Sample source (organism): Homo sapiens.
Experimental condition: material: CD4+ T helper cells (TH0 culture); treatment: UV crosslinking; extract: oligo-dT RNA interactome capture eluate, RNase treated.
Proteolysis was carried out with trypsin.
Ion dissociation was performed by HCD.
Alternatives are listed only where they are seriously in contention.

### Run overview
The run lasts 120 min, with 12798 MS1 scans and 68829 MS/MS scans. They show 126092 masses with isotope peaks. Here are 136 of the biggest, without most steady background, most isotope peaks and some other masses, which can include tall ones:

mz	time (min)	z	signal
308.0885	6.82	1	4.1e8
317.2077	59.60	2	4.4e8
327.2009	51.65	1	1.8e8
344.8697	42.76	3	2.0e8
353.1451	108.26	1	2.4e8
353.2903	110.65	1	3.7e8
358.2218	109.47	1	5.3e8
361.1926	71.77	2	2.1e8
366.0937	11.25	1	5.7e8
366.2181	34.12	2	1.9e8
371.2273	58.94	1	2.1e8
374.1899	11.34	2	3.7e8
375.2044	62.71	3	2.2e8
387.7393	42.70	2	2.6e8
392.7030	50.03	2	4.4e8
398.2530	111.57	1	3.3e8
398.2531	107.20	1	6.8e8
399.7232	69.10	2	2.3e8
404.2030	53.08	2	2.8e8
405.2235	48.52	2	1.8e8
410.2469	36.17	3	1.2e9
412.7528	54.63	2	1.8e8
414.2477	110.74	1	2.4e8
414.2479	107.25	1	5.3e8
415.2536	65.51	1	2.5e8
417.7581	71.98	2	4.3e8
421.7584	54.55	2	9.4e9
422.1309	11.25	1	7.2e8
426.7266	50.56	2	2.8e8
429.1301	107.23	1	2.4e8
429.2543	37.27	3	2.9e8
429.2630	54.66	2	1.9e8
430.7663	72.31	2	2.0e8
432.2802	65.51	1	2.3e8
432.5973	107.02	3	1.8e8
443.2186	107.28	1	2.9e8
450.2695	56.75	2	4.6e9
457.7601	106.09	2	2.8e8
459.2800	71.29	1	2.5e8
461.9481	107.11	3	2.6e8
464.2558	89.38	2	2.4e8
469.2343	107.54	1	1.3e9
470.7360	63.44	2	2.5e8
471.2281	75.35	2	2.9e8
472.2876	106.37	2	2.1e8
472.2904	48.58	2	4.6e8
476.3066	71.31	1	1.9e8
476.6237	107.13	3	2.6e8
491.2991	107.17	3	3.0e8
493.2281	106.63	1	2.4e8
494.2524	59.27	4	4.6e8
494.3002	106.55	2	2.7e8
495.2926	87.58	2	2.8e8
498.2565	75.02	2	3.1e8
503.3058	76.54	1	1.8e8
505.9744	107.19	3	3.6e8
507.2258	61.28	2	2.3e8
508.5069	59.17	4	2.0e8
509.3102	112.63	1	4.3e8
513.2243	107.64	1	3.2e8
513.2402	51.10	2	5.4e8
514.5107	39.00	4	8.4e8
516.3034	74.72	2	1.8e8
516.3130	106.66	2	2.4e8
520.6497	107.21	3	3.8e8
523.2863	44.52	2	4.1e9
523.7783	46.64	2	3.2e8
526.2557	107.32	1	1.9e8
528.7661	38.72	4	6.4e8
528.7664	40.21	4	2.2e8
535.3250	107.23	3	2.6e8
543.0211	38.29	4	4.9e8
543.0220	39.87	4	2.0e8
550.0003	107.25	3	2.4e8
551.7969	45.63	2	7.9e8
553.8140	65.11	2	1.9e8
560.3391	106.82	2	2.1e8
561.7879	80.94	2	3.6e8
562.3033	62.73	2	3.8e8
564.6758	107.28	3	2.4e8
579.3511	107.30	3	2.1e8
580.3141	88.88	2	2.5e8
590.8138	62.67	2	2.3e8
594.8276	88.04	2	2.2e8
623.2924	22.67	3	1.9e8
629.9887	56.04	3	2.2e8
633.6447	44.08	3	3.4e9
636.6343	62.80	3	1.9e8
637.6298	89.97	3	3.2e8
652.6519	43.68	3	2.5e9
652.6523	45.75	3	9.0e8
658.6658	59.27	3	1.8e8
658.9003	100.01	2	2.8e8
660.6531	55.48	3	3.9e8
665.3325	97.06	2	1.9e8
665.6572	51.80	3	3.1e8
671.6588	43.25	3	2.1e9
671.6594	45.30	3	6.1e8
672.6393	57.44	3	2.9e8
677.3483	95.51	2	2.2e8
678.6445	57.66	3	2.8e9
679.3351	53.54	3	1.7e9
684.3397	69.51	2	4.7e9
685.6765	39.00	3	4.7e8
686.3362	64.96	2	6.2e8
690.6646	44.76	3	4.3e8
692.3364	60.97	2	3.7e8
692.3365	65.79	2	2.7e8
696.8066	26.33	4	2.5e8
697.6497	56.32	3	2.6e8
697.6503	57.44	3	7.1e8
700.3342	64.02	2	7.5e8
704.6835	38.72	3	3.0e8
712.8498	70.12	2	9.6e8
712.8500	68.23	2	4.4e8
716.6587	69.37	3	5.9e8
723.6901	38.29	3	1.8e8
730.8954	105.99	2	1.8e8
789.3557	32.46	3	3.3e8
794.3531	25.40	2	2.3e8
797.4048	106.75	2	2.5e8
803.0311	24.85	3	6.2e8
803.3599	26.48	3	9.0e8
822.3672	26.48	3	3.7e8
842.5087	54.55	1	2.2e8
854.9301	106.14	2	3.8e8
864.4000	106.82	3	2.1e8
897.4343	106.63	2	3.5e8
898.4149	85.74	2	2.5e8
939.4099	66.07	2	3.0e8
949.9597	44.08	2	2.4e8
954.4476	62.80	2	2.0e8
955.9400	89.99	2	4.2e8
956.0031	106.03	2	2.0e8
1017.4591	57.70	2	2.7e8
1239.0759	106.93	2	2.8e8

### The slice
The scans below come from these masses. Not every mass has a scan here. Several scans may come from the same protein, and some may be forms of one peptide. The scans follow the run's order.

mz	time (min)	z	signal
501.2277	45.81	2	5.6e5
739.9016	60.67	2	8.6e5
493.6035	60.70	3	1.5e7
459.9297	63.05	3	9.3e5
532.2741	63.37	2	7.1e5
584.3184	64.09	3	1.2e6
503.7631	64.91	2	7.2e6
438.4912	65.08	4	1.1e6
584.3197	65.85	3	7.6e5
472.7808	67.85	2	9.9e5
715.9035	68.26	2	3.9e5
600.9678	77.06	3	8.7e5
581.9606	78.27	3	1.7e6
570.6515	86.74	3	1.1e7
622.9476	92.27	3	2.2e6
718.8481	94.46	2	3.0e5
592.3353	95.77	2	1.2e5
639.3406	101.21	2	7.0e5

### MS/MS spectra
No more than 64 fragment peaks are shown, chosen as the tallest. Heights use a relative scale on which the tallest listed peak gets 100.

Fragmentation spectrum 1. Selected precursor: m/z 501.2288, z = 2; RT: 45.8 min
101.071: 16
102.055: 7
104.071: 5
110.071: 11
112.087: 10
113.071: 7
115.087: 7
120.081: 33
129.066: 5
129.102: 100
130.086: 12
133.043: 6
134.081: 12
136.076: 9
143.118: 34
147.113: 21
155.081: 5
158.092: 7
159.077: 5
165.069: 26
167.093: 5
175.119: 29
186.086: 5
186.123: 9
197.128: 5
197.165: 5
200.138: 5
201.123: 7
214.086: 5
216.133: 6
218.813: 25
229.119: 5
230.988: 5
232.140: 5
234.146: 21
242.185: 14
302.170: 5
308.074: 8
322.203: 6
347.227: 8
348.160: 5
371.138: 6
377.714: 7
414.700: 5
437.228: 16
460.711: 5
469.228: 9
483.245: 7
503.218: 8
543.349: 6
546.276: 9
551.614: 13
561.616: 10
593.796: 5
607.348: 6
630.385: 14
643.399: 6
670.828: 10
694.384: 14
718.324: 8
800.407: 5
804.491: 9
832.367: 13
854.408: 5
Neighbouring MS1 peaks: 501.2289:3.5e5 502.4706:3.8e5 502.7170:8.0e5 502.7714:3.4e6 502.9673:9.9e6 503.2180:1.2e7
Sequences that fit:
1. M[+15.9949]C[+57.0215]SLM[+15.9949]LSK [0.90]
Ions assigned:
101.071: 16 ?
102.055: 7 ?
104.071: 5 ?
110.071: 11 ?
112.087: 10 ?
113.071: 7 ?
115.087: 7 ?
120.081: 33 ?
129.066: 5 ?
129.102: 100 y1-H2O
130.086: 12 y1-NH3
133.043: 6 immonium C(cam)
134.081: 12 ?
136.076: 9 ?
143.118: 34 ?
147.113: 21 y1
155.081: 5 ?
158.092: 7 ?
159.077: 5 ?
165.069: 26 ?
167.093: 5 ?
175.119: 29 ?
186.086: 5 ?
186.123: 9 ?
197.128: 5 ?
197.165: 5 ?
200.138: 5 ?
201.123: 7 ?
214.086: 5 ?
216.133: 6 y2-H2O
218.813: 25 ?
229.119: 5 ?
230.988: 5 ?
232.140: 5 ?
234.146: 21 y2
242.185: 14 ?
302.170: 5 ?
308.074: 8 b2
322.203: 6 ?
347.227: 8 y3
348.160: 5 ?
371.138: 6 ?
377.714: 7 ?
414.700: 5 ?
437.228: 16 ?
460.711: 5 ?
469.228: 9 precursor-CH4SO^2
483.245: 7 ?
503.218: 8 ?
543.349: 6 y5-CH4SO
546.276: 9 ?
551.614: 13 ?
561.616: 10 ?
593.796: 5 ?
607.348: 6 y5
630.385: 14 y6-CH4SO
643.399: 6 ?
670.828: 10 ?
694.384: 14 y6
718.324: 8 ?
800.407: 5 ?
804.491: 9 ?
832.367: 13 ?
854.408: 5 y7

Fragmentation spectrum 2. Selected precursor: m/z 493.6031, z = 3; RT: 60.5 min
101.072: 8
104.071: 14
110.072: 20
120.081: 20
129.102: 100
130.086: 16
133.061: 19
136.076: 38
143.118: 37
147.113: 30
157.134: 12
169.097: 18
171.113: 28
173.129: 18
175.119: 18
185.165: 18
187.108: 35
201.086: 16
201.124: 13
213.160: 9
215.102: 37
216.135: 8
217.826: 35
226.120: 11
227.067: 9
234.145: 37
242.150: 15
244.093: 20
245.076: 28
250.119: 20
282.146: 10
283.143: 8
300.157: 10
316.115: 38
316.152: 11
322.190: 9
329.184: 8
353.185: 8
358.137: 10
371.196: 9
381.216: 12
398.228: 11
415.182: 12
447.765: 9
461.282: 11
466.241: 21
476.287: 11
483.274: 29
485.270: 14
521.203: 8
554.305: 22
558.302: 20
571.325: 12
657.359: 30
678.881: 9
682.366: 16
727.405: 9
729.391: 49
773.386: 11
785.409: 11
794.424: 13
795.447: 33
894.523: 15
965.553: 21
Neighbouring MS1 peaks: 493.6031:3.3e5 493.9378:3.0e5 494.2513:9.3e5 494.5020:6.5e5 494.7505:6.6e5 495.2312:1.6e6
Sequences that fit:
1. VDEAVAVLQAHQAK [0.99]
Ions assigned:
101.072: 8 immonium Q
104.071: 14 ?
110.072: 20 immonium H
120.081: 20 ?
129.102: 100 y1-H2O
130.086: 16 y1-NH3
133.061: 19 ?
136.076: 38 ?
143.118: 37 ?
147.113: 30 y1
157.134: 12 ?
169.097: 18 ?
171.113: 28 ?
173.129: 18 ?
175.119: 18 ?
185.165: 18 ?
187.108: 35 a2
201.086: 16 ?
201.124: 13 y2-NH3
213.160: 9 ?
215.102: 37 b2
216.135: 8 ?
217.826: 35 ?
226.120: 11 ?
227.067: 9 ?
234.145: 37 ?
242.150: 15 AVA internal
244.093: 20 ?
245.076: 28 ?
250.119: 20 ?
282.146: 10 EAV-H2O internal
283.143: 8 ?
300.157: 10 EAV internal
316.115: 38 DEA internal
316.152: 11 a3
322.190: 9 ?
329.184: 8 y3-NH3
353.185: 8 ?
358.137: 10 ?
371.196: 9 ?
381.216: 12 ?
398.228: 11 y7^2
415.182: 12 b4
447.765: 9 y8^2
461.282: 11 ?
466.241: 21 y4-NH3
476.287: 11 ?
483.274: 29 ?
485.270: 14 ?
521.203: 8 ?
554.305: 22 y5
558.302: 20 b11-H2O^2
571.325: 12 ?
657.359: 30 ?
678.881: 9 ?
682.366: 16 y6
727.405: 9 ?
729.391: 49 ?
773.386: 11 ?
785.409: 11 ?
794.424: 13 ?
795.447: 33 y7
894.523: 15 y8
965.553: 21 y9

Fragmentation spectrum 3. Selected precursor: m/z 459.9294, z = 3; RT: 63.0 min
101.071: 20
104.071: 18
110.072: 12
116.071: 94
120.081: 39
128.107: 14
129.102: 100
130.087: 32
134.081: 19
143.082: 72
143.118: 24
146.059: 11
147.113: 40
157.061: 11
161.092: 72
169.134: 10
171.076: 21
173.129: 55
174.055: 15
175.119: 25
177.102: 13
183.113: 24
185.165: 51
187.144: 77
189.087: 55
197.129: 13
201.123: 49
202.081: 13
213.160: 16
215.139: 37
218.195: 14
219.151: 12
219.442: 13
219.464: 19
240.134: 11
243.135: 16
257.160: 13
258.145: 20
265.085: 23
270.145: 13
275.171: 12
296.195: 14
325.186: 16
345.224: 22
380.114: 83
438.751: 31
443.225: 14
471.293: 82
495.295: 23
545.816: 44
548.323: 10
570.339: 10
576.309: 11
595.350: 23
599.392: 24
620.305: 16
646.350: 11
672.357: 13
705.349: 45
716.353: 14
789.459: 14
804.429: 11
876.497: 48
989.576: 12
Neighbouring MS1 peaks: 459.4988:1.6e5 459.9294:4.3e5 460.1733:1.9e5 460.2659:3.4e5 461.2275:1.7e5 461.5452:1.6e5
Sequences that fit:
1. STVTLSW[+3.9949]KPVQK [0.90]
Ions assigned:
101.071: 20 immonium Q
104.071: 18 ?
110.072: 12 ?
116.071: 94 ?
120.081: 39 ?
128.107: 14 ?
129.102: 100 y1-H2O
130.087: 32 y1-NH3
134.081: 19 ?
143.082: 72 ?
143.118: 24 ?
146.059: 11 ?
147.113: 40 y1
157.061: 11 ?
161.092: 72 a2
169.134: 10 ?
171.076: 21 b2-H2O
173.129: 55 ?
174.055: 15 ?
175.119: 25 ?
177.102: 13 ?
183.113: 24 ?
185.165: 51 ?
187.144: 77 ?
189.087: 55 b2
197.129: 13 ?
201.123: 49 ?
202.081: 13 ?
213.160: 16 ?
215.139: 37 ?
218.195: 14 ?
219.151: 12 ?
219.442: 13 ?
219.464: 19 ?
240.134: 11 ?
243.135: 16 ?
257.160: 13 y2-H2O
258.145: 20 y2-NH3
265.085: 23 ?
270.145: 13 b3-H2O
275.171: 12 y2
296.195: 14 ?
325.186: 16 PVQ internal
345.224: 22 ?
380.114: 83 ?
438.751: 31 y7^2
443.225: 14 ?
471.293: 82 y4
495.295: 23 y8^2
545.816: 44 y9^2
548.323: 10 ?
570.339: 10 ?
576.309: 11 ?
595.350: 23 y10^2
599.392: 24 y5
620.305: 16 ?
646.350: 11 ?
672.357: 13 ?
705.349: 45 ?
716.353: 14 ?
789.459: 14 y6
804.429: 11 ?
876.497: 48 y7
989.576: 12 y8

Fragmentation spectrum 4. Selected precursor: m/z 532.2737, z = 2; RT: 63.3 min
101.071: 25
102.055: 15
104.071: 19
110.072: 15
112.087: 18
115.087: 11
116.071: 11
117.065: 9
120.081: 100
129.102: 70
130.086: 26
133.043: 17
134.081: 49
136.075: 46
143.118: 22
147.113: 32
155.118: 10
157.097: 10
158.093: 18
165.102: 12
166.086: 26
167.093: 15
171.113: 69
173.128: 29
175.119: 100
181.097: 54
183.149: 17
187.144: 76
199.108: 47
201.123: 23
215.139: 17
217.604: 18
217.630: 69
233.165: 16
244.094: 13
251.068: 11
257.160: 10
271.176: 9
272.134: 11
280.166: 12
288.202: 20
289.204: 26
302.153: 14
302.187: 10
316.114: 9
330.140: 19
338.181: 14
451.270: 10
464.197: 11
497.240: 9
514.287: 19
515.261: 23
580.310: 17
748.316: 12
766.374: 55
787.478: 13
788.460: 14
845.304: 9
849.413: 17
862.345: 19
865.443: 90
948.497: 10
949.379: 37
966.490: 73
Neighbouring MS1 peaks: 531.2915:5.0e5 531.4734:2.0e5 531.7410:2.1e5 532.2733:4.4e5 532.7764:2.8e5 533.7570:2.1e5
Sequences that fit:
1. PTVE[+57.0215]ELYR [0.75]
2. none of these [0.25]
Ions assigned:
101.071: 25 ?
102.055: 15 immonium E
104.071: 19 ?
110.072: 15 ?
112.087: 18 immonium R-NH3
115.087: 11 ?
116.071: 11 ?
117.065: 9 ?
120.081: 100 ?
129.102: 70 ?
130.086: 26 ?
133.043: 17 ?
134.081: 49 ?
136.075: 46 immonium Y
143.118: 22 ?
147.113: 32 ?
155.118: 10 ?
157.097: 10 ?
158.093: 18 y1-NH3
165.102: 12 ?
166.086: 26 ?
167.093: 15 ?
171.113: 69 a2
173.128: 29 ?
175.119: 100 y1
181.097: 54 b2-H2O
183.149: 17 ?
187.144: 76 ?
199.108: 47 b2
201.123: 23 ?
215.139: 17 ?
217.604: 18 ?
217.630: 69 ?
233.165: 16 ?
244.094: 13 ?
251.068: 11 ?
257.160: 10 ?
271.176: 9 ?
272.134: 11 ?
280.166: 12 b3-H2O
288.202: 20 ?
289.204: 26 ?
302.153: 14 ?
302.187: 10 ?
316.114: 9 ?
330.140: 19 ?
338.181: 14 y2
451.270: 10 y3
464.197: 11 ?
497.240: 9 ?
514.287: 19 ?
515.261: 23 ?
580.310: 17 y4
748.316: 12 ?
766.374: 55 y5
787.478: 13 ?
788.460: 14 ?
845.304: 9 ?
849.413: 17 ?
862.345: 19 ?
865.443: 90 y6
948.497: 10 ?
949.379: 37 ?
966.490: 73 y7

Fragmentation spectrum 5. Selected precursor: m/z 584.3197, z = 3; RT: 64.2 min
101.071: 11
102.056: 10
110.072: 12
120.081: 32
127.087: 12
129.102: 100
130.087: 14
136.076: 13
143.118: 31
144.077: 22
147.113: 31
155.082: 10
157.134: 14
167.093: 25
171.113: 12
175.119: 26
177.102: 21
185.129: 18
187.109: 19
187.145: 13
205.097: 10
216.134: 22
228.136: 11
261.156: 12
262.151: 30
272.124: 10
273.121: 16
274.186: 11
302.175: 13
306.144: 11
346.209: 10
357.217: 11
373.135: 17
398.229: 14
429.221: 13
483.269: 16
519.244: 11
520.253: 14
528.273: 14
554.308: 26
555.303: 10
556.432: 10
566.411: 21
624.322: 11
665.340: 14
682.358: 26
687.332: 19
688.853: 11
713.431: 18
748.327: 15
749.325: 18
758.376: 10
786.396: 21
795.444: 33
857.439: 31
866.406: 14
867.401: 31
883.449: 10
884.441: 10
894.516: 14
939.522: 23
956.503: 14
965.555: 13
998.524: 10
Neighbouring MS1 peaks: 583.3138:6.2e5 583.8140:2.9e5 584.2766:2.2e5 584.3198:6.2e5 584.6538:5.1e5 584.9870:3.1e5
Sequences that fit:
1. SKVDE[+57.0215]AVAVLQAHQAK [0.35]
2. SKVD[+57.0215]EAVAVLQAHQAK [0.30]
3. [+57.0215]-SKVDEAVAVLQAHQAK [0.10]
4. none of these [0.25]
The fragments leave the site open.
Ions assigned, taking the likeliest candidate:
101.071: 11 immonium Q
102.056: 10 ?
110.072: 12 immonium H
120.081: 32 ?
127.087: 12 ?
129.102: 100 y1-H2O
130.087: 14 y1-NH3
136.076: 13 ?
143.118: 31 ?
144.077: 22 ?
147.113: 31 y1
155.082: 10 ?
157.134: 14 ?
167.093: 25 ?
171.113: 12 ?
175.119: 26 ?
177.102: 21 ?
185.129: 18 ?
187.109: 19 ?
187.145: 13 ?
205.097: 10 ?
216.134: 22 b2
228.136: 11 ?
261.156: 12 ?
262.151: 30 ?
272.124: 10 ?
273.121: 16 ?
274.186: 11 ?
302.175: 13 ?
306.144: 11 ?
346.209: 10 y3
357.217: 11 ?
373.135: 17 DE[+57.0215]A internal
398.229: 14 y7^2
429.221: 13 b8^2
483.269: 16 y4
519.244: 11 ?
520.253: 14 ?
528.273: 14 ?
554.308: 26 y5
555.303: 10 ?
556.432: 10 ?
566.411: 21 ?
624.322: 11 ?
665.340: 14 y6-NH3
682.358: 26 y6
687.332: 19 b6
688.853: 11 ?
713.431: 18 ?
748.327: 15 ?
749.325: 18 ?
758.376: 10 ?
786.396: 21 b7
795.444: 33 y7
857.439: 31 b8
866.406: 14 ?
867.401: 31 ?
883.449: 10 ?
884.441: 10 ?
894.516: 14 y8
939.522: 23 ?
956.503: 14 b9
965.555: 13 y9
998.524: 10 ?

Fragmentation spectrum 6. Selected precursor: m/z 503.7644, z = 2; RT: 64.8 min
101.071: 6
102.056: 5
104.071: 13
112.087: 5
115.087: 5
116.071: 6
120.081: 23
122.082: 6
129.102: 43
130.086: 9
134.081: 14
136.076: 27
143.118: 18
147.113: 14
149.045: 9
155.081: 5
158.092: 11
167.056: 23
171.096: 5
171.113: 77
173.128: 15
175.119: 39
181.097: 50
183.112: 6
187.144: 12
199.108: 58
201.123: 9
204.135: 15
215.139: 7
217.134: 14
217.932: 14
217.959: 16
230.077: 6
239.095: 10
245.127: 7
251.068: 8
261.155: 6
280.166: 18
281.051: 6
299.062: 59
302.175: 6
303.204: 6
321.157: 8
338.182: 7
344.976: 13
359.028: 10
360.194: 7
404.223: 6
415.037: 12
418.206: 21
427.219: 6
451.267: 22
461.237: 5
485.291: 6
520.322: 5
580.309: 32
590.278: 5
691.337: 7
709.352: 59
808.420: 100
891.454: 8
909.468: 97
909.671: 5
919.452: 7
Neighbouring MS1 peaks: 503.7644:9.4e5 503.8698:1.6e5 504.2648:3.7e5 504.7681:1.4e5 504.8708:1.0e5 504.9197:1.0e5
Sequences that fit:
1. PTVEELYR [0.99]
Ions assigned:
101.071: 6 ?
102.056: 5 immonium E
104.071: 13 ?
112.087: 5 immonium R-NH3
115.087: 5 ?
116.071: 6 ?
120.081: 23 ?
122.082: 6 ?
129.102: 43 ?
130.086: 9 ?
134.081: 14 ?
136.076: 27 immonium Y
143.118: 18 ?
147.113: 14 ?
149.045: 9 ?
155.081: 5 ?
158.092: 11 y1-NH3
167.056: 23 ?
171.096: 5 ?
171.113: 77 a2
173.128: 15 TV-CO internal
175.119: 39 y1
181.097: 50 b2-H2O
183.112: 6 TV-H2O internal
187.144: 12 ?
199.108: 58 b2
201.123: 9 TV internal
204.135: 15 ?
215.139: 7 ?
217.134: 14 ?
217.932: 14 ?
217.959: 16 ?
230.077: 6 ?
239.095: 10 ?
245.127: 7 ?
251.068: 8 ?
261.155: 6 ?
280.166: 18 b3-H2O
281.051: 6 ?
299.062: 59 ?
302.175: 6 ?
303.204: 6 ?
321.157: 8 y2-NH3
338.182: 7 y2
344.976: 13 ?
359.028: 10 ?
360.194: 7 ?
404.223: 6 ?
415.037: 12 ?
418.206: 21 ?
427.219: 6 b4
451.267: 22 y3
461.237: 5 ?
485.291: 6 ?
520.322: 5 ?
580.309: 32 y4
590.278: 5 ?
691.337: 7 y5-H2O
709.352: 59 y5
808.420: 100 y6
891.454: 8 y7-H2O
909.468: 97 y7
909.671: 5 ?
919.452: 7 ?

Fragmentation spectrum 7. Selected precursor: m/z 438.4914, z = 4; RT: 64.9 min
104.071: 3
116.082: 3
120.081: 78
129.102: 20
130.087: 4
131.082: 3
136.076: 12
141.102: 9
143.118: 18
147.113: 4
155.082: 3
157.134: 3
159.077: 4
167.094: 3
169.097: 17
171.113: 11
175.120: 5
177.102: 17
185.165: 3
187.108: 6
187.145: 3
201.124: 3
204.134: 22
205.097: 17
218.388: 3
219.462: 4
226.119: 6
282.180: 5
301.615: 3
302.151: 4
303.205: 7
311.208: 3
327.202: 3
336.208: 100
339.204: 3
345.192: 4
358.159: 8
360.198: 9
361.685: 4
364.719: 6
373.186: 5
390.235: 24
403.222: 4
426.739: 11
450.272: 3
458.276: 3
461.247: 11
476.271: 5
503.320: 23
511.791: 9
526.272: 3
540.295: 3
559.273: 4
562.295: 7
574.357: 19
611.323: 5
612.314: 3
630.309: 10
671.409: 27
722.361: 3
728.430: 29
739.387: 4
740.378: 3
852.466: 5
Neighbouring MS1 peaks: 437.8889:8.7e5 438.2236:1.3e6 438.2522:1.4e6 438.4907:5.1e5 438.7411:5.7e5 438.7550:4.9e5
Sequences that fit:
1. SKVDEAVAVLQAH[+57.0215]QAK [0.35]
2. none of these [0.65]
Ions assigned:
104.071: 3 ?
116.082: 3 ?
120.081: 78 ?
129.102: 20 y1-H2O
130.087: 4 y1-NH3
131.082: 3 ?
136.076: 12 ?
141.102: 9 ?
143.118: 18 ?
147.113: 4 y1
155.082: 3 ?
157.134: 3 ?
159.077: 4 ?
167.094: 3 ?
169.097: 17 ?
171.113: 11 ?
175.120: 5 ?
177.102: 17 ?
185.165: 3 ?
187.108: 6 ?
187.145: 3 ?
201.124: 3 y2-NH3
204.134: 22 ?
205.097: 17 ?
218.388: 3 ?
219.462: 4 ?
226.119: 6 ?
282.180: 5 ?
301.615: 3 ?
302.151: 4 ?
303.205: 7 ?
311.208: 3 ?
327.202: 3 ?
336.208: 100 ?
339.204: 3 ?
345.192: 4 ?
358.159: 8 ?
360.198: 9 ?
361.685: 4 y6-NH3^2
364.719: 6 ?
373.186: 5 ?
390.235: 24 ?
403.222: 4 ?
426.739: 11 y7^2
450.272: 3 ?
458.276: 3 ?
461.247: 11 ?
476.271: 5 y8^2
503.320: 23 ?
511.791: 9 y9^2
526.272: 3 ?
540.295: 3 y4
559.273: 4 b5
562.295: 7 ?
574.357: 19 ?
611.323: 5 y5
612.314: 3 ?
630.309: 10 b6
671.409: 27 ?
722.361: 3 y6-NH3
728.430: 29 ?
739.387: 4 y6
740.378: 3 ?
852.466: 5 y7

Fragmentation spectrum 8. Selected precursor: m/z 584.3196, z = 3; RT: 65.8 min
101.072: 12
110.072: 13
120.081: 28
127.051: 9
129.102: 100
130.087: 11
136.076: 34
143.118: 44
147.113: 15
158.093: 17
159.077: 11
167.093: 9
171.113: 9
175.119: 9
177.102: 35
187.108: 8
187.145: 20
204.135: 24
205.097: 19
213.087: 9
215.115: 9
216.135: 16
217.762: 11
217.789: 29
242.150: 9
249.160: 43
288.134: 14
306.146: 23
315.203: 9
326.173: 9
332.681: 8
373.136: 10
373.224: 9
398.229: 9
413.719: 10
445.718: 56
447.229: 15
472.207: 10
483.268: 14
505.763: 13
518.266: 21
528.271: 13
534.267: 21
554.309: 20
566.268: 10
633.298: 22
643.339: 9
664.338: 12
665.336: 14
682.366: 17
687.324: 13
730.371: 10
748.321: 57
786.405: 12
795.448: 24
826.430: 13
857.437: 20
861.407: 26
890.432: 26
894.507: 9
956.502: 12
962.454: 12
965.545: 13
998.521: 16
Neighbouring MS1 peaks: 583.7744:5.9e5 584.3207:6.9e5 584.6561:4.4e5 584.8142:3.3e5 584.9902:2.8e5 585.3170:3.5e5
Sequences that fit:
1. SKVDE[+57.0215]AVAVLQAHQAK [0.40]
2. SKVD[+57.0215]EAVAVLQAHQAK [0.35]
3. none of these [0.25]
The fragments leave the site open.
Ions assigned, taking the likeliest candidate:
101.072: 12 immonium Q
110.072: 13 immonium H
120.081: 28 ?
127.051: 9 ?
129.102: 100 y1-H2O
130.087: 11 y1-NH3
136.076: 34 ?
143.118: 44 ?
147.113: 15 y1
158.093: 17 ?
159.077: 11 ?
167.093: 9 ?
171.113: 9 ?
175.119: 9 ?
177.102: 35 ?
187.108: 8 ?
187.145: 20 ?
204.135: 24 ?
205.097: 19 ?
213.087: 9 ?
215.115: 9 ?
216.135: 16 b2
217.762: 11 ?
217.789: 29 ?
242.150: 9 AVA internal
249.160: 43 ?
288.134: 14 ?
306.146: 23 ?
315.203: 9 b3
326.173: 9 ?
332.681: 8 ?
373.136: 10 DE[+57.0215]A internal
373.224: 9 ?
398.229: 9 y7^2
413.719: 10 ?
445.718: 56 ?
447.229: 15 ?
472.207: 10 VDE[+57.0215]A internal
483.268: 14 y4
505.763: 13 ?
518.266: 21 ?
528.271: 13 ?
534.267: 21 ?
554.309: 20 y5
566.268: 10 ?
633.298: 22 ?
643.339: 9 ?
664.338: 12 ?
665.336: 14 y6-NH3
682.366: 17 y6
687.324: 13 b6
730.371: 10 ?
748.321: 57 ?
786.405: 12 b7
795.448: 24 y7
826.430: 13 ?
857.437: 20 b8
861.407: 26 ?
890.432: 26 ?
894.507: 9 y8
956.502: 12 b9
962.454: 12 ?
965.545: 13 y9
998.521: 16 ?

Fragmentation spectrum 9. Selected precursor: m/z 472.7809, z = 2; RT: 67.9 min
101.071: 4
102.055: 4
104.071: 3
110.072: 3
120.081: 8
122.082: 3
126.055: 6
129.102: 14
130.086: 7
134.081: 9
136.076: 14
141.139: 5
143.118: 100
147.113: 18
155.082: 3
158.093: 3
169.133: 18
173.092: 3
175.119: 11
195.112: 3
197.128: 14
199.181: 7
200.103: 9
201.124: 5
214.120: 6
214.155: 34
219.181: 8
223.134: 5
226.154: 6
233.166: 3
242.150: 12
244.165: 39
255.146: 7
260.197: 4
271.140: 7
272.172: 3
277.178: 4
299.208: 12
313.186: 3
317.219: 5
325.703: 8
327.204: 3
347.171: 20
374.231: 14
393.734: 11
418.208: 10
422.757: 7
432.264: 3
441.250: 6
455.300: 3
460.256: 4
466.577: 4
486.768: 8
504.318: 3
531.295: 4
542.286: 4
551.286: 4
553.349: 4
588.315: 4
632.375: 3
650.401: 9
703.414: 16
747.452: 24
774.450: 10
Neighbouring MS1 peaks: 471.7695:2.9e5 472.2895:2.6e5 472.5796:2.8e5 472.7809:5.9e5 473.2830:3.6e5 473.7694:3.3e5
Sequences that fit:
1. [+57.0215]-LAAQFIPK [0.85]
2. none of these [0.15]
Ions assigned:
101.071: 4 immonium Q
102.055: 4 ?
104.071: 3 ?
110.072: 3 ?
120.081: 8 immonium F
122.082: 3 ?
126.055: 6 ?
129.102: 14 y1-H2O
130.086: 7 y1-NH3
134.081: 9 ?
136.076: 14 ?
141.139: 5 ?
143.118: 100 a1
147.113: 18 y1
155.082: 3 ?
158.093: 3 ?
169.133: 18 ?
173.092: 3 ?
175.119: 11 ?
195.112: 3 ?
197.128: 14 ?
199.181: 7 ?
200.103: 9 AQ internal
201.124: 5 ?
214.120: 6 ?
214.155: 34 a2
219.181: 8 ?
223.134: 5 ?
226.154: 6 y2-H2O
233.166: 3 ?
242.150: 12 b2
244.165: 39 y2
255.146: 7 ?
260.197: 4 ?
271.140: 7 AAQ internal
272.172: 3 ?
277.178: 4 ?
299.208: 12 ?
313.186: 3 b3
317.219: 5 ?
325.703: 8 ?
327.204: 3 ?
347.171: 20 AQF internal
374.231: 14 ?
393.734: 11 ?
418.208: 10 AAQF internal
422.757: 7 ?
432.264: 3 ?
441.250: 6 b4
455.300: 3 ?
460.256: 4 AQFI internal
466.577: 4 ?
486.768: 8 ?
504.318: 3 y4
531.295: 4 ?
542.286: 4 ?
551.286: 4 ?
553.349: 4 ?
588.315: 4 b5
632.375: 3 y5
650.401: 9 ?
703.414: 16 y6
747.452: 24 ?
774.450: 10 y7

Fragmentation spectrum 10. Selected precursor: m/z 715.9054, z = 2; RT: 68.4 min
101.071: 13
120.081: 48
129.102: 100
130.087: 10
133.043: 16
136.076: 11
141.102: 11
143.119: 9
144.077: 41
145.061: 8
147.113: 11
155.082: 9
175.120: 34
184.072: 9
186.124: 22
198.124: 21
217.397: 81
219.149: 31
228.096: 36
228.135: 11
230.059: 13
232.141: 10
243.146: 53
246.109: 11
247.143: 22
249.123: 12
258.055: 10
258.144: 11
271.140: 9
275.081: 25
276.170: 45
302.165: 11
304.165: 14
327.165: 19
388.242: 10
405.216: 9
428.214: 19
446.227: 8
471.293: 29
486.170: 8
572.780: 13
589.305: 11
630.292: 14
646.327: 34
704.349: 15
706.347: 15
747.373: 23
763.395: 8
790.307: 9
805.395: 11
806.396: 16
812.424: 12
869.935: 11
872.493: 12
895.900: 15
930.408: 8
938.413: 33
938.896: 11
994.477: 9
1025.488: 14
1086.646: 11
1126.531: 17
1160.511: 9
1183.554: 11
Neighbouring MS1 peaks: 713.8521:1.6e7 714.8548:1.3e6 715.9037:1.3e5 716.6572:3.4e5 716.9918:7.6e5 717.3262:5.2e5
Sequences that fit:
1. [+57.0215]-STVTLSWKPVQK [0.85]
2. none of these [0.15]
Ions assigned:
101.071: 13 immonium Q
120.081: 48 ?
129.102: 100 y1-H2O
130.087: 10 y1-NH3
133.043: 16 ?
136.076: 11 ?
141.102: 11 ?
143.119: 9 ?
144.077: 41 ?
145.061: 8 b1
147.113: 11 y1
155.082: 9 ?
175.120: 34 ?
184.072: 9 ?
186.124: 22 ?
198.124: 21 ?
217.397: 81 ?
219.149: 31 ?
228.096: 36 b2-H2O
228.135: 11 ?
230.059: 13 ?
232.141: 10 ?
243.146: 53 ?
246.109: 11 b2
247.143: 22 ?
249.123: 12 ?
258.055: 10 ?
258.144: 11 y2-NH3
271.140: 9 ?
275.081: 25 ?
276.170: 45 ?
302.165: 11 ?
304.165: 14 ?
327.165: 19 b3-H2O
388.242: 10 ?
405.216: 9 ?
428.214: 19 b4-H2O
446.227: 8 b4
471.293: 29 y4
486.170: 8 ?
572.780: 13 ?
589.305: 11 ?
630.292: 14 ?
646.327: 34 ?
704.349: 15 ?
706.347: 15 ?
747.373: 23 ?
763.395: 8 ?
790.307: 9 ?
805.395: 11 ?
806.396: 16 ?
812.424: 12 ?
869.935: 11 ?
872.493: 12 y7
895.900: 15 ?
930.408: 8 ?
938.413: 33 ?
938.896: 11 ?
994.477: 9 ?
1025.488: 14 ?
1086.646: 11 ?
1126.531: 17 ?
1160.511: 9 ?
1183.554: 11 ?

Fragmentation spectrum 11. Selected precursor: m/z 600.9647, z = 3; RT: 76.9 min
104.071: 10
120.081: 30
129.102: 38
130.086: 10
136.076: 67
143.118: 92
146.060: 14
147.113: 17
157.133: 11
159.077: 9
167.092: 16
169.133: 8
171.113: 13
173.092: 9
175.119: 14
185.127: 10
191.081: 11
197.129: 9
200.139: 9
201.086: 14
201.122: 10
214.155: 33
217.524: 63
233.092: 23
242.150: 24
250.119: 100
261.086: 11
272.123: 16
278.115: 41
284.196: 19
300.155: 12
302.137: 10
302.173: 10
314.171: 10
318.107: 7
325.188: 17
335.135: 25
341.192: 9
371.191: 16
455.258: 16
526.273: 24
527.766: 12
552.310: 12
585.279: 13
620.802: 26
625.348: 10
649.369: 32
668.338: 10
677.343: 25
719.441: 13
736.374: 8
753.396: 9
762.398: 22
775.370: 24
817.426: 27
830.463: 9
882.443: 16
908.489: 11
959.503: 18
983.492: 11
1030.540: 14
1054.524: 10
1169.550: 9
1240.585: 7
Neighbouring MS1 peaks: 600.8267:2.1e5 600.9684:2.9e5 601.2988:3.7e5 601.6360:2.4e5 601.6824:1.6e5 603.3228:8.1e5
Sequences that fit:
1. NYGILADATEQVGQH[+57.0215]K [0.90]
Ions assigned:
104.071: 10 ?
120.081: 30 ?
129.102: 38 y1-H2O
130.086: 10 y1-NH3
136.076: 67 immonium Y
143.118: 92 ?
146.060: 14 ?
147.113: 17 y1
157.133: 11 ?
159.077: 9 ?
167.092: 16 ?
169.133: 8 ?
171.113: 13 ?
173.092: 9 ?
175.119: 14 ?
185.127: 10 ?
191.081: 11 ?
197.129: 9 ?
200.139: 9 ?
201.086: 14 ?
201.122: 10 ?
214.155: 33 ?
217.524: 63 ?
233.092: 23 ?
242.150: 24 ?
250.119: 100 a2
261.086: 11 b2-NH3
272.123: 16 ?
278.115: 41 b2
284.196: 19 GIL internal
300.155: 12 LAD internal
302.137: 10 ATE internal
302.173: 10 ?
314.171: 10 ?
318.107: 7 b3-NH3
325.188: 17 ?
335.135: 25 b3
341.192: 9 y2
371.191: 16 LADA internal
455.258: 16 ?
526.273: 24 y4
527.766: 12 y9^2
552.310: 12 ?
585.279: 13 y10^2
620.802: 26 y11^2
625.348: 10 y5
649.369: 32 ?
668.338: 10 y12-H2O^2
677.343: 25 y12^2
719.441: 13 ?
736.374: 8 y6-NH3
753.396: 9 y6
762.398: 22 y14^2
775.370: 24 ?
817.426: 27 ?
830.463: 9 ?
882.443: 16 y7
908.489: 11 ?
959.503: 18 ?
983.492: 11 y8
1030.540: 14 ?
1054.524: 10 y9
1169.550: 9 y10
1240.585: 7 y11

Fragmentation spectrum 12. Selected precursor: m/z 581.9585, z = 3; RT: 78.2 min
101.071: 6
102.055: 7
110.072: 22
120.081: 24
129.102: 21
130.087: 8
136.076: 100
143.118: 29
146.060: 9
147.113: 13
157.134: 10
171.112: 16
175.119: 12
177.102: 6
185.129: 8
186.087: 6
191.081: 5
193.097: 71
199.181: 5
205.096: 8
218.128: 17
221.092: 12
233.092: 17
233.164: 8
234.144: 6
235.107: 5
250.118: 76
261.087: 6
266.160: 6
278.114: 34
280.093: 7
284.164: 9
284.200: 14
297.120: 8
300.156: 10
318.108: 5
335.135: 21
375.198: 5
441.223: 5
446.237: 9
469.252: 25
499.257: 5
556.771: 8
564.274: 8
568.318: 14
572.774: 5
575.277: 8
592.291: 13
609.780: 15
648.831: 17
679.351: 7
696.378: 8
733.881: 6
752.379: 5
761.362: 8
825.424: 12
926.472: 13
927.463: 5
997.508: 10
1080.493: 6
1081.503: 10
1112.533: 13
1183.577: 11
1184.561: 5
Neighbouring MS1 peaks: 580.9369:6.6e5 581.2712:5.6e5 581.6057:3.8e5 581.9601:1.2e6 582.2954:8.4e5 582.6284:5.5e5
Relative to scan 11, this peptide measures about 57.02 Da lighter. Recurring here: that scan's b2, b3 and y1. Shifted by that mass: scan 11's y4 to 469.252, y5 to 568.318, y6 to 696.378, y7 to 825.424, y8 to 926.472.
Sequences that fit:
1. NYGILADATEQVGQHK [0.99]
Ions assigned:
101.071: 6 immonium Q
102.055: 7 immonium E
110.072: 22 immonium H
120.081: 24 ?
129.102: 21 y1-H2O
130.087: 8 y1-NH3
136.076: 100 immonium Y
143.118: 29 GI-CO internal
146.060: 9 ?
147.113: 13 y1
157.134: 10 LA-CO internal
171.112: 16 GI internal
175.119: 12 ?
177.102: 6 ?
185.129: 8 LA internal
186.087: 6 GQ internal
191.081: 5 ?
193.097: 71 ?
199.181: 5 ?
205.096: 8 ?
218.128: 17 ?
221.092: 12 ?
233.092: 17 ?
233.164: 8 ?
234.144: 6 ?
235.107: 5 ?
250.118: 76 a2
261.087: 6 b2-NH3
266.160: 6 y2-H2O
278.114: 34 b2
280.093: 7 ?
284.164: 9 ?
284.200: 14 ?
297.120: 8 ?
300.156: 10 LAD internal
318.108: 5 b3-NH3
335.135: 21 b3
375.198: 5 ?
441.223: 5 ?
446.237: 9 ?
469.252: 25 y4
499.257: 5 y9^2
556.771: 8 y10^2
564.274: 8 ?
568.318: 14 y5
572.774: 5 ?
575.277: 8 ?
592.291: 13 y11^2
609.780: 15 ?
648.831: 17 y12^2
679.351: 7 y6-NH3
696.378: 8 y6
733.881: 6 y14^2
752.379: 5 ?
761.362: 8 ?
825.424: 12 y7
926.472: 13 y8
927.463: 5 ?
997.508: 10 y9
1080.493: 6 ?
1081.503: 10 ?
1112.533: 13 y10
1183.577: 11 y11
1184.561: 5 ?
Probably co-isolated: GYGFVHFETQEAAER, 3+, precursor 580.94. Ions: y1 175.119, b2 221.092, y3 375.198, y4 446.237, y5 575.277, y9 1080.493

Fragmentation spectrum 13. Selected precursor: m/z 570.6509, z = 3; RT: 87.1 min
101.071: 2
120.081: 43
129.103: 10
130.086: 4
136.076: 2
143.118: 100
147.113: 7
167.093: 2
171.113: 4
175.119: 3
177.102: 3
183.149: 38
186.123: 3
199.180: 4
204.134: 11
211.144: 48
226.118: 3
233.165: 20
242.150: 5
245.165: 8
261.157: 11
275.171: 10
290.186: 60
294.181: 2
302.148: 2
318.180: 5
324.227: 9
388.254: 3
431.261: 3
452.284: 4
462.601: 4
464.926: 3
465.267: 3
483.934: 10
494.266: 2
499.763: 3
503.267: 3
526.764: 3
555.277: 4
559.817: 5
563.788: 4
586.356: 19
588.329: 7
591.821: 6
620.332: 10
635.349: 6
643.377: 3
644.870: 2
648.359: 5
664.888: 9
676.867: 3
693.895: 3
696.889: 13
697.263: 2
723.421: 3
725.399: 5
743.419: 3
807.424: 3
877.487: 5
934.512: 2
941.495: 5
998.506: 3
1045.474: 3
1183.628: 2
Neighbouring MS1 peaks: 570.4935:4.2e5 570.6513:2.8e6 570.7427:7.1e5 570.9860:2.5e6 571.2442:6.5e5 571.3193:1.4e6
Sequences that fit:
1. [+57.0215]-LFPLIQAM[+15.9949]HPTLAGK [0.65]
2. LFPLIQAM[+15.9949]H[+57.0215]PTLAGK [0.05]
3. none of these [0.30]
The fragments leave the site open.
Ions assigned, taking the likeliest candidate:
101.071: 2 immonium Q
120.081: 43 immonium F
129.103: 10 y1-H2O
130.086: 4 y1-NH3
136.076: 2 ?
143.118: 100 a1
147.113: 7 y1
167.093: 2 ?
171.113: 4 b1
175.119: 3 ?
177.102: 3 ?
183.149: 38 PL-CO internal
186.123: 3 y2-H2O
199.180: 4 ?
204.134: 11 y2
211.144: 48 PL internal
226.118: 3 ?
233.165: 20 ?
242.150: 5 IQ internal
245.165: 8 ?
261.157: 11 ?
275.171: 10 y3
290.186: 60 a2
294.181: 2 ?
302.148: 2 ?
318.180: 5 b2
324.227: 9 PLI internal
388.254: 3 y4
431.261: 3 ?
452.284: 4 PLIQ internal
462.601: 4 ?
464.926: 3 y13^3
465.267: 3 ?
483.934: 10 ?
494.266: 2 ?
499.763: 3 ?
503.267: 3 ?
526.764: 3 y10-NH3^2
555.277: 4 ?
559.817: 5 y11-CH4SO^2
563.788: 4 ?
586.356: 19 y6
588.329: 7 ?
591.821: 6 y11^2
620.332: 10 ?
635.349: 6 ?
643.377: 3 ?
644.870: 2 ?
648.359: 5 y12^2
664.888: 9 y13-CH4SO^2
676.867: 3 ?
693.895: 3 ?
696.889: 13 y13^2
697.263: 2 ?
723.421: 3 y7
725.399: 5 ?
743.419: 3 ?
807.424: 3 ?
877.487: 5 y9-CH4SO
934.512: 2 ?
941.495: 5 y9
998.506: 3 ?
1045.474: 3 ?
1183.628: 2 ?

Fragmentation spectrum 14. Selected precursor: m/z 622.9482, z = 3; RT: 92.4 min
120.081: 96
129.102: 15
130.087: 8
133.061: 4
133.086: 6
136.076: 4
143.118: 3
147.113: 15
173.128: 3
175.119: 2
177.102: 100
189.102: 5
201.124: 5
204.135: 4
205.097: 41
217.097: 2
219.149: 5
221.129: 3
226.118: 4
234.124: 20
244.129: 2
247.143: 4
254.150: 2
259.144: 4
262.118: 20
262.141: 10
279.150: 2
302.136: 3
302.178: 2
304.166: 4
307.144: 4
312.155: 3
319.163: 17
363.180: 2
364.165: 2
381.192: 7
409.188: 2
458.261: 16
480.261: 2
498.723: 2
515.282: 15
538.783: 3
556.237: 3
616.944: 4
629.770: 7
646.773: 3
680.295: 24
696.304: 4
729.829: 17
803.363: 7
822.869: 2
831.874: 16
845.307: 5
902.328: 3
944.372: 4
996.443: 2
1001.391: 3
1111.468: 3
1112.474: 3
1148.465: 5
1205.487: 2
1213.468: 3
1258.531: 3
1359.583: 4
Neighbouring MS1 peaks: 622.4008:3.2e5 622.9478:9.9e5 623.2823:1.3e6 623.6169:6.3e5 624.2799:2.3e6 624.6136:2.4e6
Sequences that fit: not identified

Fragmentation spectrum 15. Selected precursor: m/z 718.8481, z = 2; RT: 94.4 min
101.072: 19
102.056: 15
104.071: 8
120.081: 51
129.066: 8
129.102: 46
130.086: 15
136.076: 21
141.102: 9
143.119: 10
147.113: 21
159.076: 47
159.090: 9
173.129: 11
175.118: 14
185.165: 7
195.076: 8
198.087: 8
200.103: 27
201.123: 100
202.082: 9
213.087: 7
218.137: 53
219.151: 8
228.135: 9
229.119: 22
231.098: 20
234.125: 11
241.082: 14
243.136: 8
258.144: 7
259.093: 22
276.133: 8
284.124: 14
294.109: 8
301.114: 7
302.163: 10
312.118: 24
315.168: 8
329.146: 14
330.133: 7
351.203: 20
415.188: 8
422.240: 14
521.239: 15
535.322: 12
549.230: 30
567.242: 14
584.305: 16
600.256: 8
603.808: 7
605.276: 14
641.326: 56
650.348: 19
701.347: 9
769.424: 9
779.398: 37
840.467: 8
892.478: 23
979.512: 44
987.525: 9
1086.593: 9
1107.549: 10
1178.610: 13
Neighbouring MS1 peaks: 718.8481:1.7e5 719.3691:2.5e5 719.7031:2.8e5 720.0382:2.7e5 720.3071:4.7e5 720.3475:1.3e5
Sequences that fit:
1. EEAQSLEDLAGFK [0.99]
Ions assigned:
101.072: 19 immonium Q
102.056: 15 a1
104.071: 8 ?
120.081: 51 immonium F
129.066: 8 ?
129.102: 46 y1-H2O
130.086: 15 y1-NH3
136.076: 21 ?
141.102: 9 ?
143.119: 10 ?
147.113: 21 y1
159.076: 47 ?
159.090: 9 ?
173.129: 11 ?
175.118: 14 ?
185.165: 7 ?
195.076: 8 ?
198.087: 8 ?
200.103: 27 ?
201.123: 100 ?
202.082: 9 ?
213.087: 7 ?
218.137: 53 ?
219.151: 8 ?
228.135: 9 ?
229.119: 22 ?
231.098: 20 a2
234.125: 11 ?
241.082: 14 b2-H2O
243.136: 8 ?
258.144: 7 ?
259.093: 22 b2
276.133: 8 AGF internal
284.124: 14 ?
294.109: 8 ?
301.114: 7 ?
302.163: 10 ?
312.118: 24 b3-H2O
315.168: 8 ?
329.146: 14 EAQ internal
330.133: 7 b3
351.203: 20 y3
415.188: 8 ?
422.240: 14 y4
521.239: 15 ?
535.322: 12 y5
549.230: 30 ?
567.242: 14 ?
584.305: 16 ?
600.256: 8 ?
603.808: 7 ?
605.276: 14 ?
641.326: 56 ?
650.348: 19 y6
701.347: 9 ?
769.424: 9 ?
779.398: 37 y7
840.467: 8 ?
892.478: 23 y8
979.512: 44 y9
987.525: 9 ?
1086.593: 9 ?
1107.549: 10 ?
1178.610: 13 y11

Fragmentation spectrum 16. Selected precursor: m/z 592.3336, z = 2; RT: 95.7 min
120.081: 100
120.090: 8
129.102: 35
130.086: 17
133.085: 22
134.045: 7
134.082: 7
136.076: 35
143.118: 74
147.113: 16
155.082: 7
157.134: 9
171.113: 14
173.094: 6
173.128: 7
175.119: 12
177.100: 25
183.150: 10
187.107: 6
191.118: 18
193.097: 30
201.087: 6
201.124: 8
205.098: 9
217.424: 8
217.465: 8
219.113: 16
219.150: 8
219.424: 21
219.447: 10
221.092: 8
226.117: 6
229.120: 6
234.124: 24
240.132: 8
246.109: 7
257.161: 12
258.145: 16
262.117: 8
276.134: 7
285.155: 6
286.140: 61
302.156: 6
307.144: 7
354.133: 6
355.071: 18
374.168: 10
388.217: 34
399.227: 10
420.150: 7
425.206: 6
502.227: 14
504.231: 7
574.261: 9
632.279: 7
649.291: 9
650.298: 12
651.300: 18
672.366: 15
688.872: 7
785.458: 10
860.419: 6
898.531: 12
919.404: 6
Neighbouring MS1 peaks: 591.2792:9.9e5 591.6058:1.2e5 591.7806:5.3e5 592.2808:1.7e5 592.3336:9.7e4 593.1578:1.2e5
Sequences that fit:
1. [+57.0215]-LDLLGNLPGSK [0.75]
2. LD[+57.0215]LLGNLPGSK [0.10]
The fragments leave the site open.
Ions assigned, taking the likeliest candidate:
120.081: 100 ?
120.090: 8 ?
129.102: 35 y1-H2O
130.086: 17 y1-NH3
133.085: 22 ?
134.045: 7 ?
134.082: 7 ?
136.076: 35 ?
143.118: 74 a1
147.113: 16 y1
155.082: 7 ?
157.134: 9 ?
171.113: 14 b1
173.094: 6 ?
173.128: 7 ?
175.119: 12 ?
177.100: 25 ?
183.150: 10 ?
187.107: 6 ?
191.118: 18 ?
193.097: 30 ?
201.087: 6 ?
201.124: 8 ?
205.098: 9 ?
217.424: 8 ?
217.465: 8 ?
219.113: 16 ?
219.150: 8 ?
219.424: 21 ?
219.447: 10 ?
221.092: 8 ?
226.117: 6 ?
229.120: 6 ?
234.124: 24 ?
240.132: 8 ?
246.109: 7 ?
257.161: 12 ?
258.145: 16 a2
262.117: 8 ?
276.134: 7 ?
285.155: 6 LGN internal
286.140: 61 b2
302.156: 6 ?
307.144: 7 ?
354.133: 6 ?
355.071: 18 ?
374.168: 10 ?
388.217: 34 y4
399.227: 10 b3
420.150: 7 ?
425.206: 6 ?
502.227: 14 ?
504.231: 7 ?
574.261: 9 ?
632.279: 7 ?
649.291: 9 ?
650.298: 12 ?
651.300: 18 ?
672.366: 15 y7
688.872: 7 ?
785.458: 10 y8
860.419: 6 ?
898.531: 12 y9
919.404: 6 ?

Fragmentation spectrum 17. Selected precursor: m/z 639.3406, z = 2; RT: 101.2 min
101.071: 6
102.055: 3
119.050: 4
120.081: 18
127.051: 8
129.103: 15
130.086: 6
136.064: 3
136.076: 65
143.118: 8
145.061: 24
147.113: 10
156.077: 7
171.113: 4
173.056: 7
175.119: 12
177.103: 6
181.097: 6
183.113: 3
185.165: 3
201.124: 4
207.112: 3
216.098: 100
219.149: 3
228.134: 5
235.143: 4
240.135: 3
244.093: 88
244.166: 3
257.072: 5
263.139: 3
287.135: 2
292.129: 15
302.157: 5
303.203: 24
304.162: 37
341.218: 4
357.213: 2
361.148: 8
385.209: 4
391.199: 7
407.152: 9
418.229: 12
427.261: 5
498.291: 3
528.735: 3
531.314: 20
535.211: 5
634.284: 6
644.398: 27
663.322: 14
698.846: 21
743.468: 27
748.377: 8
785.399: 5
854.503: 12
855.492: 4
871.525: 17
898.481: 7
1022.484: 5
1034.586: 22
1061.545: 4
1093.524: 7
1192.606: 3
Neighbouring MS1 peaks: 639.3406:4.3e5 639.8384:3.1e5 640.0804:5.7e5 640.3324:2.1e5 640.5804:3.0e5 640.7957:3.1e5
Sequences that fit:
1. [+57.0215]-DAYQVILDGVK [0.65]
2. D[+57.0215]AYQVILDGVK [0.25]
The fragments leave the site open.
Ions assigned, taking the likeliest candidate:
101.071: 6 immonium Q
102.055: 3 ?
119.050: 4 ?
120.081: 18 ?
127.051: 8 ?
129.103: 15 y1-H2O
130.086: 6 y1-NH3
136.064: 3 ?
136.076: 65 immonium Y
143.118: 8 ?
145.061: 24 a1
147.113: 10 y1
156.077: 7 ?
171.113: 4 ?
173.056: 7 b1
175.119: 12 ?
177.103: 6 ?
181.097: 6 ?
183.113: 3 ?
185.165: 3 ?
201.124: 4 ?
207.112: 3 ?
216.098: 100 a2
219.149: 3 ?
228.134: 5 QV internal
235.143: 4 ?
240.135: 3 ?
244.093: 88 b2
244.166: 3 ?
257.072: 5 ?
263.139: 3 ?
287.135: 2 ?
292.129: 15 YQ internal
302.157: 5 ?
303.203: 24 y3
304.162: 37 ?
341.218: 4 QVI internal
357.213: 2 ?
361.148: 8 ?
385.209: 4 LDGV internal
391.199: 7 YQV internal
407.152: 9 b3
418.229: 12 y4
427.261: 5 y8-H2O^2
498.291: 3 ?
528.735: 3 ?
531.314: 20 y5
535.211: 5 b4
634.284: 6 b5
644.398: 27 y6
663.322: 14 ?
698.846: 21 ?
743.468: 27 y7
748.377: 8 ?
785.399: 5 ?
854.503: 12 y8-NH3
855.492: 4 ?
871.525: 17 y8
898.481: 7 ?
1022.484: 5 ?
1034.586: 22 y9
1061.545: 4 ?
1093.524: 7 ?
1192.606: 3 ?

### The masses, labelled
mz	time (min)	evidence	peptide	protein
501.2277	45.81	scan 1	M[+15.9949]C[+57.0215]SLM[+15.9949]LSK	EIF4G2
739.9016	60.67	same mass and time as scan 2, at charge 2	VDEAVAVLQAHQAK	PABPC1 (or a close relative)
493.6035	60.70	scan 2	VDEAVAVLQAHQAK	PABPC1 (or a close relative)
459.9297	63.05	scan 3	STVTLSW[+3.9949]KPVQK	API5
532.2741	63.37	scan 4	PTVE[+57.0215]ELYR (uncertain)	API5, if the peptide is right
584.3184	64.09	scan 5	SKVDE[+57.0215]AVAVLQAHQAK (only a guess)	PABPC1 (or a close relative), if the peptide is right
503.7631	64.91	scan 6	PTVEELYR	API5
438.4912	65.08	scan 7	SKVDEAVAVLQAH[+57.0215]QAK (only a guess)	PABPC1 (or a close relative), if the peptide is right
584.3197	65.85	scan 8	SKVDE[+57.0215]AVAVLQAHQAK (only a guess)	PABPC1 (or a close relative), if the peptide is right
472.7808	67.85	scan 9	[+57.0215]-LAAQFIPK	API5
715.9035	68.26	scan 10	[+57.0215]-STVTLSWKPVQK	API5
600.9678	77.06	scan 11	NYGILADATEQVGQH[+57.0215]K	API5
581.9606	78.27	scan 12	NYGILADATEQVGQHK	API5
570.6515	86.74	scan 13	[+57.0215]-LFPLIQAM[+15.9949]HPTLAGK (uncertain)	PABPC1 (or a close relative), if the peptide is right
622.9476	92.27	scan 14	unlabelled	-
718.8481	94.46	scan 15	EEAQSLEDLAGFK	MKI67
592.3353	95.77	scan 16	[+57.0215]-LDLLGNLPGSK (site uncertain)	MKI67
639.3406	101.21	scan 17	[+57.0215]-DAYQVILDGVK (site uncertain)	API5

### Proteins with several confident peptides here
- Scans 3, 6, 9, 10, 11, 12 and 17: 5 peptides of Apoptosis inhibitor 5 (API5, Q9BZZ5). These scans cover residues 2-36, 44-51 and 437-448 of its 524 residues. Scan 4 may belong here too.
- Scans 15 and 16: 2 peptides of Proliferation marker protein Ki-67 (MKI67, P46013). These scans cover residues 1094-1106 and 1928-1938 of its 3256 residues.